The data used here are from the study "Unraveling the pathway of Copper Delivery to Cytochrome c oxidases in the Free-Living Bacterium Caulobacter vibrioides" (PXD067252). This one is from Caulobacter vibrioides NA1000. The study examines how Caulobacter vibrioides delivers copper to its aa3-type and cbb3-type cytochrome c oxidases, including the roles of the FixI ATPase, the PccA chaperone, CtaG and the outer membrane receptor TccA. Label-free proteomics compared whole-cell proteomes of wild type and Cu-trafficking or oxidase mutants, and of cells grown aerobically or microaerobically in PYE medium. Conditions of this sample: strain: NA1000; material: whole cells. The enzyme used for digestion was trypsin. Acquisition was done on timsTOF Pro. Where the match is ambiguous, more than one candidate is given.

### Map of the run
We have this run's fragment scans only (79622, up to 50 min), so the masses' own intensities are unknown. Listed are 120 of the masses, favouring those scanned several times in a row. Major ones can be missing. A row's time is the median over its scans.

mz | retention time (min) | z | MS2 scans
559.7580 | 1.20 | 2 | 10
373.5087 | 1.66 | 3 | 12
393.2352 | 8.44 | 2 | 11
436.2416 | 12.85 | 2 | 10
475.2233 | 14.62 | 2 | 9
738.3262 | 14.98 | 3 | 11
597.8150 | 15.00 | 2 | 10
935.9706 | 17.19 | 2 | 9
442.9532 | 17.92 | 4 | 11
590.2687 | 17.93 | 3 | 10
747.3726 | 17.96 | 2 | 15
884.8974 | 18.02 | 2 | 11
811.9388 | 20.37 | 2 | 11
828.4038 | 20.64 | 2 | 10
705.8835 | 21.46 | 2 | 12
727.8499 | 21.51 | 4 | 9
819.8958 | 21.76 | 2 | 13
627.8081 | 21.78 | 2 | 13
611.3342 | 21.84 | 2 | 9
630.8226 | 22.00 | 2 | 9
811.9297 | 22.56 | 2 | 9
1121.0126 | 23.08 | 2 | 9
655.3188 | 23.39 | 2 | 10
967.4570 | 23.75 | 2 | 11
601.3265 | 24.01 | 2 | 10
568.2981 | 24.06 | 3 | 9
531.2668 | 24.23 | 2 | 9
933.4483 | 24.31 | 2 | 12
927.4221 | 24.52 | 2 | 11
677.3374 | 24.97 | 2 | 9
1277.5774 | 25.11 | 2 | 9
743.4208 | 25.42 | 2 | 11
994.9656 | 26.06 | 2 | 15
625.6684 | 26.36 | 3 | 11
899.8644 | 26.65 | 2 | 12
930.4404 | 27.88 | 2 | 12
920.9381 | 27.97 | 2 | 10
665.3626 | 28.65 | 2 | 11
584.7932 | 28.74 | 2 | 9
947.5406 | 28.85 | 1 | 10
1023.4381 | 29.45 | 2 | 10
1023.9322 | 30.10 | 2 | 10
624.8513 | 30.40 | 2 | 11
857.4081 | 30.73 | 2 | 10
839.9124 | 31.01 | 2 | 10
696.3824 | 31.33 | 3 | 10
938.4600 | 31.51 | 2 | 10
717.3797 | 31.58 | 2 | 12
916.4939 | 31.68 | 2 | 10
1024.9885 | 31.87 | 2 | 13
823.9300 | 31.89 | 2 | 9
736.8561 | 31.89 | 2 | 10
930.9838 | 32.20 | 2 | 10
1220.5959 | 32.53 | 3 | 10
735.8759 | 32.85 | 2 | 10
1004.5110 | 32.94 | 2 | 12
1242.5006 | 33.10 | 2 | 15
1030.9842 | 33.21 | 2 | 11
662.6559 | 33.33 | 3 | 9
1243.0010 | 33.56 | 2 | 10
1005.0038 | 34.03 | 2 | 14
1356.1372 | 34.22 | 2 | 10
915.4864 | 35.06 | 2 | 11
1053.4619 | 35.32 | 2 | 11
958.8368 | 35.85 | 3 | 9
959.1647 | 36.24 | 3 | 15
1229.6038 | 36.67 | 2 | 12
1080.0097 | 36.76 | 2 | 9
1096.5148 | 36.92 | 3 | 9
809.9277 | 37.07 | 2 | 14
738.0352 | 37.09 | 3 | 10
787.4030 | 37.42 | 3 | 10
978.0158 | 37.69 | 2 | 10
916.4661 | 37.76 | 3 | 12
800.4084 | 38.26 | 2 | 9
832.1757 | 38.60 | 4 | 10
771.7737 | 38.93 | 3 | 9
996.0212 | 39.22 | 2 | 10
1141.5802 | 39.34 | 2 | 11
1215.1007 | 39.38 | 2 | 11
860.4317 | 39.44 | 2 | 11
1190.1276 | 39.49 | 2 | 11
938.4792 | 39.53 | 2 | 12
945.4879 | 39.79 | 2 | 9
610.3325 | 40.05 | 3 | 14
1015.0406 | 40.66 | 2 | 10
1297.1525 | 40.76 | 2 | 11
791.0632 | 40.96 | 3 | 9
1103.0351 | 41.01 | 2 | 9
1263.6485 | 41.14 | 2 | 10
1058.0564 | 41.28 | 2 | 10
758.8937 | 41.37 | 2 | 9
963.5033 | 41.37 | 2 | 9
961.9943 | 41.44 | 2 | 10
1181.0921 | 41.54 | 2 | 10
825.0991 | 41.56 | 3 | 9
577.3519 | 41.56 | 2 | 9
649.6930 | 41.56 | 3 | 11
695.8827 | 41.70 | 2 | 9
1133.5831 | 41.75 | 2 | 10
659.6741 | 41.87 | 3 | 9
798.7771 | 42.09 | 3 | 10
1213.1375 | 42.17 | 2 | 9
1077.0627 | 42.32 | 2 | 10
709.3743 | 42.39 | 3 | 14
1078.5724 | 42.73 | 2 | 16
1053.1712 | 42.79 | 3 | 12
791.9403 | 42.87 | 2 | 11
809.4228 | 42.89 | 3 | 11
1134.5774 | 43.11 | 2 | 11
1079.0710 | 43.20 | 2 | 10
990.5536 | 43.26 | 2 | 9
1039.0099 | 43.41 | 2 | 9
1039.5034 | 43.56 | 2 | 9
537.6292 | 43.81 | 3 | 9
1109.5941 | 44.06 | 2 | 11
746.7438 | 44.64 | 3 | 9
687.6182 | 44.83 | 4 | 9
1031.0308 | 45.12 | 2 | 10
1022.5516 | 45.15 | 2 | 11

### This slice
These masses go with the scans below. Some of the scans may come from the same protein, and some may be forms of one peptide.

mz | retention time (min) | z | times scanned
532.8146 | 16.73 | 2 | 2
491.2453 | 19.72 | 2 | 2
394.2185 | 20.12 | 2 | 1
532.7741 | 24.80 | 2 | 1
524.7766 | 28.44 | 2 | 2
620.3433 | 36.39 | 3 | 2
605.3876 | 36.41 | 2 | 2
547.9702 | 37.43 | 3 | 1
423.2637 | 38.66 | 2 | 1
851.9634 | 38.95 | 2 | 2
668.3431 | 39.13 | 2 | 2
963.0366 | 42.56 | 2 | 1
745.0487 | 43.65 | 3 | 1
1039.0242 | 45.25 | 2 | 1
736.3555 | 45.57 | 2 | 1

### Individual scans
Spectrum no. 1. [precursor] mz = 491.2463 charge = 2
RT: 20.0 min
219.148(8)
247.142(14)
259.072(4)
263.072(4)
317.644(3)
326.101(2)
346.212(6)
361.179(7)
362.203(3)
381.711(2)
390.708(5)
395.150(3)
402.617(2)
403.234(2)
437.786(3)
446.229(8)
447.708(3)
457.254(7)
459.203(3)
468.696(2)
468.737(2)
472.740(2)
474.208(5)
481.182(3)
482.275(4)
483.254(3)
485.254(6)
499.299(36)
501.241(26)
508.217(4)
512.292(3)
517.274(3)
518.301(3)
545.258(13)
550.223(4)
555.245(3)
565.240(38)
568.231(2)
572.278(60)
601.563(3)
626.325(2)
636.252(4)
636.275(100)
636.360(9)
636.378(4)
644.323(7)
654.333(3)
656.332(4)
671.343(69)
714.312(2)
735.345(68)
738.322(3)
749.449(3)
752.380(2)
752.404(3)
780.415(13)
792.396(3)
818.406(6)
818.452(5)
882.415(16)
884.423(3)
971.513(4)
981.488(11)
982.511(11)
Matched peaks: 361.18 (y3), 508.22 (y4), 565.24 (y5), 636.28 (y6), 735.35 (y7), 882.42 (y8), 247.14 (b2), 346.21 (b3), 501.24 (y5-CH4SO), 572.28 (y6-CH4SO), 671.34 (y7-CH4SO), 219.15 (a2)
Best hit: VFVAGM[Oxidation]GER
Estimated probability: 0.99

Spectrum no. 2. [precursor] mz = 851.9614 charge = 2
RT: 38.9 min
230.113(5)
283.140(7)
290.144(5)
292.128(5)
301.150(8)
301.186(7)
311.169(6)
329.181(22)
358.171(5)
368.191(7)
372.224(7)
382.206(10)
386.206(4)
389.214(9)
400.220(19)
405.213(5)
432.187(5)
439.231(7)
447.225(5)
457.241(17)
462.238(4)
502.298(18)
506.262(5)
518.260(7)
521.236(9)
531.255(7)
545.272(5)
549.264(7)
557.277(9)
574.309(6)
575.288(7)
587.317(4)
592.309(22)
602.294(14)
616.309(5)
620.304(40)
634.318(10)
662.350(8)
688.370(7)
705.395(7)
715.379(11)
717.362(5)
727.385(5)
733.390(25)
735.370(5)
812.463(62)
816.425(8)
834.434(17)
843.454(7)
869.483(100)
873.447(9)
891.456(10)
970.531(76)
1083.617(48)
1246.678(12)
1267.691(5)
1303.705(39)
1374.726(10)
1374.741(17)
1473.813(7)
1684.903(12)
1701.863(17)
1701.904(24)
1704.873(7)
Matched peaks: 290.14 (y2), 389.21 (y3), 502.30 (y4), 812.46 (y8), 869.48 (y9), 970.53 (y10), 1083.62 (y11), 1246.68 (y12), 1303.71 (y13), 1374.74 (y14), 1473.81 (y15), 230.11 (b3), 329.18 (b4), 400.22 (b5), 457.24 (b6), 620.30 (b7), 733.39 (b8), 834.43 (b9), 891.46 (b10), 311.17 (b4-H2O), 382.21 (b5-H2O), 439.23 (b6-H2O), 602.29 (b7-H2O), 715.38 (b8-H2O), 873.45 (b10-H2O), 301.19 (a4), 372.22 (a5), 592.31 (a7), 705.40 (a8), 843.45 (precursor-NH3++), 292.13 (int. AGY), 405.21 (int. AGYL)
Best hit: ASAVAGYLTGPGGVLVDR
Estimated probability: 0.99

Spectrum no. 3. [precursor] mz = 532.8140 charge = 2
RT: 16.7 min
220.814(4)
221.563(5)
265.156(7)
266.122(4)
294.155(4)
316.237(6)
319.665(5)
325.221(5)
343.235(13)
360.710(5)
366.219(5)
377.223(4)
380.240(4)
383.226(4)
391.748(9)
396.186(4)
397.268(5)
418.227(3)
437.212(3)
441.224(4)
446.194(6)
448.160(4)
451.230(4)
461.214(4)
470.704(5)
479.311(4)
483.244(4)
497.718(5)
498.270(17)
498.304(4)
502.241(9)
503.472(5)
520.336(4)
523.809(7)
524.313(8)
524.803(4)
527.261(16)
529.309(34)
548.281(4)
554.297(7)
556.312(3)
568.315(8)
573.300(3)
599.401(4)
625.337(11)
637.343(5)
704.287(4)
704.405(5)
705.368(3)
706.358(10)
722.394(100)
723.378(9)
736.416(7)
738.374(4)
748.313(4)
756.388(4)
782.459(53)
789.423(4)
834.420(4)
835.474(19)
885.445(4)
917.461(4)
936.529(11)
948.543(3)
Matched peaks: 441.22 (y3), 554.30 (y4), 625.34 (y5), 722.39 (y6), 835.47 (y7), 936.53 (y8), 343.24 (b3), 705.37 (y6-NH3), 325.22 (b3-H2O), 523.81 (precursor-H2O++), 383.23 (int. TLPA), 451.23 (int. ALHE), 548.28 (int. PALHE), 524.31 (precursor-H2O++ 13C)
Best hit: KTLPALHER
Estimated probability: 0.99

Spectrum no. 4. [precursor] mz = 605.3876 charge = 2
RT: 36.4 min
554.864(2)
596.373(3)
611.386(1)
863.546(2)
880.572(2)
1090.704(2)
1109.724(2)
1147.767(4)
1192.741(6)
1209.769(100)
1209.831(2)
Matched peaks: 611.39 (b5), 880.57 (b7), 1090.70 (b9), 863.55 (b7-NH3), 596.37 (precursor-H2O++), 1209.77 (precursor)
Best hit: RVEIILRPLT
Estimated probability: 0.90

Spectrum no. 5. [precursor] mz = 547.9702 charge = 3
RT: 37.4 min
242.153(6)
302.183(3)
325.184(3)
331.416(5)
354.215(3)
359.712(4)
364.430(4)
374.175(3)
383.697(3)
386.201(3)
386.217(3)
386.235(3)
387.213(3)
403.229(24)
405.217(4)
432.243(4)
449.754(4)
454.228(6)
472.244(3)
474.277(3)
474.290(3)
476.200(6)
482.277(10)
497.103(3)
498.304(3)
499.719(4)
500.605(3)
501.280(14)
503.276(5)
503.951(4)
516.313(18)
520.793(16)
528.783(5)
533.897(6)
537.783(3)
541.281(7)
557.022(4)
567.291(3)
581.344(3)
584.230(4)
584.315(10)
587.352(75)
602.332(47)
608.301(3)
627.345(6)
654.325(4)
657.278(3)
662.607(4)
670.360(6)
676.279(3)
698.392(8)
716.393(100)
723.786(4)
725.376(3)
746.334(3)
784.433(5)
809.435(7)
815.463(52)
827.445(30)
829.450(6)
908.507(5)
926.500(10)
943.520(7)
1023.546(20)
Matched peaks: 403.23 (y3), 516.31 (y4), 587.35 (y5), 716.39 (y6), 815.46 (y7), 943.52 (y8), 520.79 (y9++), 354.22 (b4), 501.28 (b5), 602.33 (b6), 827.45 (b8), 926.50 (b9), 386.20 (y3-NH3), 498.30 (y4-H2O), 698.39 (y6-H2O), 1023.55 (y9-NH3), 584.32 (b6-H2O), 809.44 (b8-H2O), 405.22 (b8-H2O++), 908.51 (b9-H2O), 454.23 (int. PQVE), 670.36 (int. PFTPQV)
Best hit: AGKPFTPQVEALLDR
Estimated probability: 0.99

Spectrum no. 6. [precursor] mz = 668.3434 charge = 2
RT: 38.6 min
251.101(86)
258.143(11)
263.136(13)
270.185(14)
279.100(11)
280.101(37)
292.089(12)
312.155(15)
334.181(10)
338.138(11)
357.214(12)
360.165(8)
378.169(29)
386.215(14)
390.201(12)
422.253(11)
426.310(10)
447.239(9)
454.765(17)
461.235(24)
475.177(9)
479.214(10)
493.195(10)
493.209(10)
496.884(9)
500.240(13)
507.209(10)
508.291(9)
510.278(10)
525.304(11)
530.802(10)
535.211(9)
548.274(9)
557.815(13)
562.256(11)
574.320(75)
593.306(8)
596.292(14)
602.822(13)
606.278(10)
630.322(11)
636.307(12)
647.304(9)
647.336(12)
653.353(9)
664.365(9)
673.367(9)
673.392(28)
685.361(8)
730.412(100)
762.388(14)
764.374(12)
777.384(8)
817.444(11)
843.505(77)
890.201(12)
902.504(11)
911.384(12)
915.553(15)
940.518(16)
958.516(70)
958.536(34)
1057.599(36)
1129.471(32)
Matched peaks: 390.20 (y3), 461.24 (y4), 574.32 (y5), 673.39 (y6), 730.41 (y7), 843.51 (y8), 422.25 (y8++), 958.52 (y9), 1057.60 (y10), 279.10 (b2), 378.17 (b3), 493.20 (b4), 606.28 (b5), 258.14 (y2-NH3), 940.52 (y9-H2O), 475.18 (b4-H2O), 251.10 (a2), 270.19 (int. LGV)
Best hit: DYVDLGVLADQK
Estimated probability: 0.99

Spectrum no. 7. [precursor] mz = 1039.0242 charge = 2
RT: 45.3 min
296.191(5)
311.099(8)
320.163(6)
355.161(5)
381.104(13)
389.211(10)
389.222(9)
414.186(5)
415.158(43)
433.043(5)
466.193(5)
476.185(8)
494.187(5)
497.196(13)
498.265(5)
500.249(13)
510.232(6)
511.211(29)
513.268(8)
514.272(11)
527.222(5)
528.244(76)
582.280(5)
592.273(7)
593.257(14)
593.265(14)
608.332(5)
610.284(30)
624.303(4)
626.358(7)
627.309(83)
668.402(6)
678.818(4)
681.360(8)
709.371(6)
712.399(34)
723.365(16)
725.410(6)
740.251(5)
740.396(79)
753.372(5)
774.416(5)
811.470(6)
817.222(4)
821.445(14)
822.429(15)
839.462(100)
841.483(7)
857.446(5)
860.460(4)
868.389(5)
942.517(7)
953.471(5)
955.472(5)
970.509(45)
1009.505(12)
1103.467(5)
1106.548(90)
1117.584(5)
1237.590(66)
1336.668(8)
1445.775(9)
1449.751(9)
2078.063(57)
Matched peaks: 389.21 (y3), 1009.51 (y9), 1106.55 (y10), 1237.59 (y11), 1336.67 (y12), 1449.75 (y13), 415.16 (b4), 528.24 (b5), 627.31 (b6), 740.40 (b7), 839.46 (b8), 970.51 (b9), 510.23 (b5-H2O), 511.21 (b5-NH3), 610.28 (b6-NH3), 723.37 (b7-NH3), 821.45 (b8-H2O), 822.43 (b8-NH3), 953.47 (b9-NH3), 500.25 (a5), 712.40 (a7), 811.47 (a8), 320.16 (int. TFA)
Best hit: NGDQIVLVMPSDVTFAVDR selected as M+1
Estimated probability: 0.90

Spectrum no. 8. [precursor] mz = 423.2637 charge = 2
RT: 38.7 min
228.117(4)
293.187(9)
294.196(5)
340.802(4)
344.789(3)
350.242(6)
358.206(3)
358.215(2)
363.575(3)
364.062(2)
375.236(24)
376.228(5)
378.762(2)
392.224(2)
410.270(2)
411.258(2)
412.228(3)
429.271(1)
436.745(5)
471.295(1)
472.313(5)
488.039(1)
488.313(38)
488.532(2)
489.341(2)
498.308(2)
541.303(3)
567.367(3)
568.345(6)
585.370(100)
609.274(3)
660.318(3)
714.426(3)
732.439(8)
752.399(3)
Matched peaks: 375.24 (y3), 488.31 (y4), 585.37 (y5), 293.19 (y5++), 732.44 (y6), 358.22 (b3), 471.30 (b4), 358.21 (y3-NH3), 567.37 (y5-H2O), 568.35 (y5-NH3), 714.43 (y6-H2O), 411.26 (int. PILS)
Best hit: LFPILSR
Estimated probability: 0.99

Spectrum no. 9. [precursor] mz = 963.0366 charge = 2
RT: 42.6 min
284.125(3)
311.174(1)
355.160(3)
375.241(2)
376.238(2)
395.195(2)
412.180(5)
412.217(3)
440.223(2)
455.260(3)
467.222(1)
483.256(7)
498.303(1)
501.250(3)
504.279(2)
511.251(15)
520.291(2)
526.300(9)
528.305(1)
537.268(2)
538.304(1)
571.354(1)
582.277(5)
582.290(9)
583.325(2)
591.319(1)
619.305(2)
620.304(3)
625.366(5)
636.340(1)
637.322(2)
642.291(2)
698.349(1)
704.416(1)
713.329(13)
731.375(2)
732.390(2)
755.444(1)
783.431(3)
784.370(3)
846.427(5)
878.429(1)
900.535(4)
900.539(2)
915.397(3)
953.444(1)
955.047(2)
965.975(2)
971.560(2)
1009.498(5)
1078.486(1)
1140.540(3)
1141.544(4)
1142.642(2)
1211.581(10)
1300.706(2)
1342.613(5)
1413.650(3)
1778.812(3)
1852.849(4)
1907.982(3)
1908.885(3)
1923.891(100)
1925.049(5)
Matched peaks: 520.29 (y4), 591.32 (y5), 704.42 (y6), 900.54 (y8), 971.56 (y9), 1142.64 (y12), 1300.71 (y14), 455.26 (b5), 526.30 (b6), 625.37 (b7), 783.43 (b9), 498.30 (a6), 755.44 (a9)
Best hit: GQVVAAVGTGGGAPVLATMLR
Estimated probability: 0.90
Likely co-fragmented peptide: APDAGVAMAMYNLDESIR, charge 2, m/z 962.45; its peaks: 284.13 (b3), 355.16 (b4), 412.18 (b5), 504.28 (y4), 511.25 (b6), 582.29 (b7), 619.31 (y5), 713.33 (b8), 732.39 (y6), 784.37 (b9), 846.43 (y7), 1009.50 (y8), 1140.54 (y9), 1342.61 (y11), 1413.65 (y12), 1852.85 (y17)

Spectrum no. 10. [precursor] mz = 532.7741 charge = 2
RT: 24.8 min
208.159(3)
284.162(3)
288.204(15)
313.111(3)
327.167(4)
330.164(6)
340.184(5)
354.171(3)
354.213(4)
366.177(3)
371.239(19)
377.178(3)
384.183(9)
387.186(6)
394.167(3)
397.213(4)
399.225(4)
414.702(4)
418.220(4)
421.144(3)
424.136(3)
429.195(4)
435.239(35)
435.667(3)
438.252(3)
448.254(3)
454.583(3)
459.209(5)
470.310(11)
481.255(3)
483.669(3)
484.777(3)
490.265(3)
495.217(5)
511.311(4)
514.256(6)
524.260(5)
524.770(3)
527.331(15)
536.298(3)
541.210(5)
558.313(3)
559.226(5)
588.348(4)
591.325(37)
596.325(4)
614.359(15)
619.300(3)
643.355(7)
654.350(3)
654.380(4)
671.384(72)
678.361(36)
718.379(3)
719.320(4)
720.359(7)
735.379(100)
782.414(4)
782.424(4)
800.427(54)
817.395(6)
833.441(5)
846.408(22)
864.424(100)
Matched peaks: 288.20 (y2), 435.24 (y3), 591.33 (y5), 678.36 (y6), 735.38 (y7), 864.42 (y8), 330.16 (b3), 387.19 (b4), 371.24 (y3-CH4SO), 418.22 (y3-NH3), 470.31 (y4-CH4SO), 527.33 (y5-CH4SO), 614.36 (y6-CH4SO), 671.38 (y7-CH4SO), 800.43 (y8-CH4SO), 846.41 (y8-H2O), 524.26 (precursor-NH3++)
Best hit: SLEGSGVM[Oxidation]IR
Estimated probability: 0.99

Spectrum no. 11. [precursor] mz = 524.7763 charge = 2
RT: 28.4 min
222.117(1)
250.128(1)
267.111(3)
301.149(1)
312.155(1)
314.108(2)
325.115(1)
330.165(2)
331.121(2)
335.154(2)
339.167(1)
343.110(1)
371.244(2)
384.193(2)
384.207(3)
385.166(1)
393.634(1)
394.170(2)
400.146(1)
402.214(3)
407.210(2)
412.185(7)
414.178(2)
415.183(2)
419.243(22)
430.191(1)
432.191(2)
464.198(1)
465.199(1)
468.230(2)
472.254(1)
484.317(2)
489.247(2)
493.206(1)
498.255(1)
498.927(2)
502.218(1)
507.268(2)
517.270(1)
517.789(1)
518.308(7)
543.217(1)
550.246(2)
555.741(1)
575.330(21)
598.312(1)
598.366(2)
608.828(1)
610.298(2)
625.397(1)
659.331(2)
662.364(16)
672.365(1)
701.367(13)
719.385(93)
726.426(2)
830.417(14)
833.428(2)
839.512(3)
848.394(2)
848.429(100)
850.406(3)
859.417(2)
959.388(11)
Relative to scan 10, the neutral mass is about 16.00 Da lighter. Shared peaks include scan 10's b3. Shifted by that mass: scan 10's y3 to 419.24, y5 to 575.33, y6 to 662.36, y7 to 719.39, y8 to 848.43.
Matched peaks: 419.24 (y3), 518.31 (y4), 575.33 (y5), 662.36 (y6), 719.39 (y7), 848.43 (y8), 330.17 (b3), 402.21 (y3-NH3), 830.42 (y8-H2O), 472.25 (y9-H2O++), 312.16 (b3-H2O), 301.15 (int. GSGV), 331.12 (int. EGSG)
Best hit: SLEGSGVMIR
Estimated probability: 0.99

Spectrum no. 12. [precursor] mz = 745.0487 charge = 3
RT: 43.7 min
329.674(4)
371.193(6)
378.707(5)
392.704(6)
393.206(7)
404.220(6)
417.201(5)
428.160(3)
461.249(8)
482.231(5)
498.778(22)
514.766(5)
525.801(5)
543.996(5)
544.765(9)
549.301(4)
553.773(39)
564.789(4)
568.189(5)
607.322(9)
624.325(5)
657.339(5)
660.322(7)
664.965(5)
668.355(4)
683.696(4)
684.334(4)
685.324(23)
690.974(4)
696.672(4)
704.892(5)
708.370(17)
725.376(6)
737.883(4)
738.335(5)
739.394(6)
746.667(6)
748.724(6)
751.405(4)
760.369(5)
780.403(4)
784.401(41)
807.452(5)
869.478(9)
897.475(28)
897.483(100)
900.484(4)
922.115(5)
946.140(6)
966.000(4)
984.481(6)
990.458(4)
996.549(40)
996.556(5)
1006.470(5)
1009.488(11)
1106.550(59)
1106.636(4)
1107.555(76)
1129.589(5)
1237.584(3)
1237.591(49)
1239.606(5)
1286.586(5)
Matched peaks: 607.32 (y5), 708.37 (y6), 807.45 (y7), 404.22 (y7++), 1009.49 (y9), 1106.55 (y10), 553.77 (y10++), 1237.59 (y11), 725.38 (y13++), 685.32 (b6), 784.40 (b7), 392.70 (b7++), 897.48 (b8), 996.55 (b9), 498.78 (b9++), 544.77 (y10-H2O++), 660.32 (y12-NH3++), 1107.56 (y10 13C)
Best hit: RDGDQIVLVMPSDVTFAVDR
Estimated probability: 0.90

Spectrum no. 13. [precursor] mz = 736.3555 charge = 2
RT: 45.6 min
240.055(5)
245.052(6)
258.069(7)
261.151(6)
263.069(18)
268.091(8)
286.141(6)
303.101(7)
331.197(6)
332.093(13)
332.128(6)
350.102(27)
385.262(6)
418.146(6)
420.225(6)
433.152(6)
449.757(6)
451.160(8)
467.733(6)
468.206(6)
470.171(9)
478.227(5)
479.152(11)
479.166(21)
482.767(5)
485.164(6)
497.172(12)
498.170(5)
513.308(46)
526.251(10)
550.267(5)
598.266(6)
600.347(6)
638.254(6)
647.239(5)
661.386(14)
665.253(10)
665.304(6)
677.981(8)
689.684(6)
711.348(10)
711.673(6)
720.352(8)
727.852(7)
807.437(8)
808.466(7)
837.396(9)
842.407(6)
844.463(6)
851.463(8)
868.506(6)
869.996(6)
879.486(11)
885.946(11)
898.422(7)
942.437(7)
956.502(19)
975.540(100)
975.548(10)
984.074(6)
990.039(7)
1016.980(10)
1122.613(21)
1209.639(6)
Matched peaks: 513.31 (y5), 807.44 (y7), 975.54 (y9), 1122.61 (y10), 1209.64 (y11), 263.07 (b2), 350.10 (b3), 497.17 (b4), 665.25 (b6), 332.09 (b3-H2O), 479.17 (b4-H2O), 647.24 (b6-H2O), 727.85 (precursor-NH3++)
Best hit: M[Oxidation]DSFPAFFPLAGR
Estimated probability: 0.90

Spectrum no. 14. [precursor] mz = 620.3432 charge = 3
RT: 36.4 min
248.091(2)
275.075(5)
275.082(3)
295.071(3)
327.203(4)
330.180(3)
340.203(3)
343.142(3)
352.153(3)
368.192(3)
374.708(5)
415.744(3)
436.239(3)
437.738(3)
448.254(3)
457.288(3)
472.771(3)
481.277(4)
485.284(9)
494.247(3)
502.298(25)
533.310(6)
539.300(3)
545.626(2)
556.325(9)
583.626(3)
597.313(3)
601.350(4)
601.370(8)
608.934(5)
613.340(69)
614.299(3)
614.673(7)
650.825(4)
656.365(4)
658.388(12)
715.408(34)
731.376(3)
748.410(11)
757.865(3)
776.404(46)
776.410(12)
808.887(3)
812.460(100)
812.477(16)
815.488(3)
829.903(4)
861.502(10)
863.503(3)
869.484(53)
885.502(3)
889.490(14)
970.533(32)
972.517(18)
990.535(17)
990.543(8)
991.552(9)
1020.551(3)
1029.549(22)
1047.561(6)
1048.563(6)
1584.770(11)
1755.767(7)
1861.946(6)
Relative to scan 2, the neutral mass is about 156.10 Da heavier. Shared peaks include that scan's y4, y8, y9 and y10. Moved by the same mass: scan 2's b4 to 485.28 (b5 here), b5 to 556.33 (b6 here), b6 to 613.34 (b7 here), b7 to 776.40 (b8 here), b8 to 889.49 (b9 here).
Matched peaks: 502.30 (y4), 601.37 (y5), 658.39 (y6), 715.41 (y7), 812.46 (y8), 869.48 (y9), 970.53 (y10), 485.28 (b5), 556.33 (b6), 613.34 (b7), 776.40 (b8), 889.49 (b9), 990.54 (b10), 1047.56 (b11), 533.31 (y11-H2O++), 436.24 (b9-H2O++), 972.52 (b10-H2O), 1029.55 (b11-H2O), 457.29 (a5), 748.41 (a8), 614.67 (precursor-NH3+++), 327.20 (int. GGVL), 1048.56 (b11 13C)
Best hit: RASAVAGYLTGPGGVLVDR
Estimated probability: 0.99

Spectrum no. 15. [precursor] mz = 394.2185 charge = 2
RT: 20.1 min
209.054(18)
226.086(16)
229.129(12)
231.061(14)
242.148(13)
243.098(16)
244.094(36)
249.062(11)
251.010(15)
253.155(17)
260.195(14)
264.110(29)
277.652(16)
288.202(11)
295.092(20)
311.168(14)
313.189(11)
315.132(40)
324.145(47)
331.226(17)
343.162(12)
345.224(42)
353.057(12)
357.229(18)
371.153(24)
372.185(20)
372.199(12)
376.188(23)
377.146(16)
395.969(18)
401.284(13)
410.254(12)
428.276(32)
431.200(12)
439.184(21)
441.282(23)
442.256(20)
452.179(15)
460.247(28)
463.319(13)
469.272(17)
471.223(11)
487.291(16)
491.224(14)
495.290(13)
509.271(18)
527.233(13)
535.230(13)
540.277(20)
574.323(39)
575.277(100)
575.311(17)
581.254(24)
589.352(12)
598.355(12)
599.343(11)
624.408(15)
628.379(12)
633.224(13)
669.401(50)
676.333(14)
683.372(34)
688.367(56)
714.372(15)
Matched peaks: 345.22 (y3), 460.25 (y4), 575.28 (y5), 688.37 (y6), 229.13 (y2-NH3)
Best hit: VLDDVAR
Estimated probability: 0.80

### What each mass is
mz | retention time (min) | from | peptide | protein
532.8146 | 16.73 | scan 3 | KTLPALHER | precorrin-2 dehydrogenase (A0A0H3C2J6)
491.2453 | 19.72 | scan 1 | VFVAGM[Oxidation]GER | Outer membrane protein (A0A0H3C5D4)
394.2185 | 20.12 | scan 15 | VLDDVAR (uncertain) | Outer membrane protein (A0A0H3C5D4), if the peptide is right
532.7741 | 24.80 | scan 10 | SLEGSGVM[Oxidation]IR | Outer membrane protein (A0A0H3C5D4)
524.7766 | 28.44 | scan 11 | SLEGSGVMIR | Outer membrane protein (A0A0H3C5D4)
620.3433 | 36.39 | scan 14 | RASAVAGYLTGPGGVLVDR | Outer membrane protein (A0A0H3C5D4)
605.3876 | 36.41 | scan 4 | RVEIILRPLT | Outer membrane protein (A0A0H3C5D4)
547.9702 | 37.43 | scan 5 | AGKPFTPQVEALLDR | NTF2 superfamily protein (A0A0H3ICS7)
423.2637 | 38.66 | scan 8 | LFPILSR | NTF2 superfamily protein (A0A0H3ICS7)
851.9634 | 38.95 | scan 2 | ASAVAGYLTGPGGVLVDR | Outer membrane protein (A0A0H3C5D4)
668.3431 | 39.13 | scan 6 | DYVDLGVLADQK | NTF2 superfamily protein (A0A0H3ICS7)
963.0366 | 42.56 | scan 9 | GQVVAAVGTGGGAPVLATMLR | precorrin-2 dehydrogenase (A0A0H3C2J6)
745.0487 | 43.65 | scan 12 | RDGDQIVLVMPSDVTFAVDR | Outer membrane protein (A0A0H3C5D4) (or a close relative)
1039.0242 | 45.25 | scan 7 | NGDQIVLVMPSDVTFAVDR selected as M+1 | Outer membrane protein (A0A0H3C5D4)
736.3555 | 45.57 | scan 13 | M[Oxidation]DSFPAFFPLAGR | precorrin-2 dehydrogenase (A0A0H3C2J6)

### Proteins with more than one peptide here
- Scans 1, 2, 4, 7, 10, 11, 12 and 14: 7 peptides of Outer membrane protein (CCNA_00201, A0A0H3C5D4). These scans cover residues 96-125, 173-200 and 217-226 of its 226 residues. 1 of the peptides could also come from a close relative. Scan 15 may belong here too.
- Scans 3, 9 and 13: 3 peptides of precorrin-2 dehydrogenase (CCNA_00024, A0A0H3C2J6). These scans cover residues 1-13, 102-122 and 149-157 of its 296 residues.
- Scans 5, 6 and 8: 3 peptides of NTF2 superfamily protein (CCNA_03898, A0A0H3ICS7). These scans cover residues 4-10 and 113-139 of its 145 residues.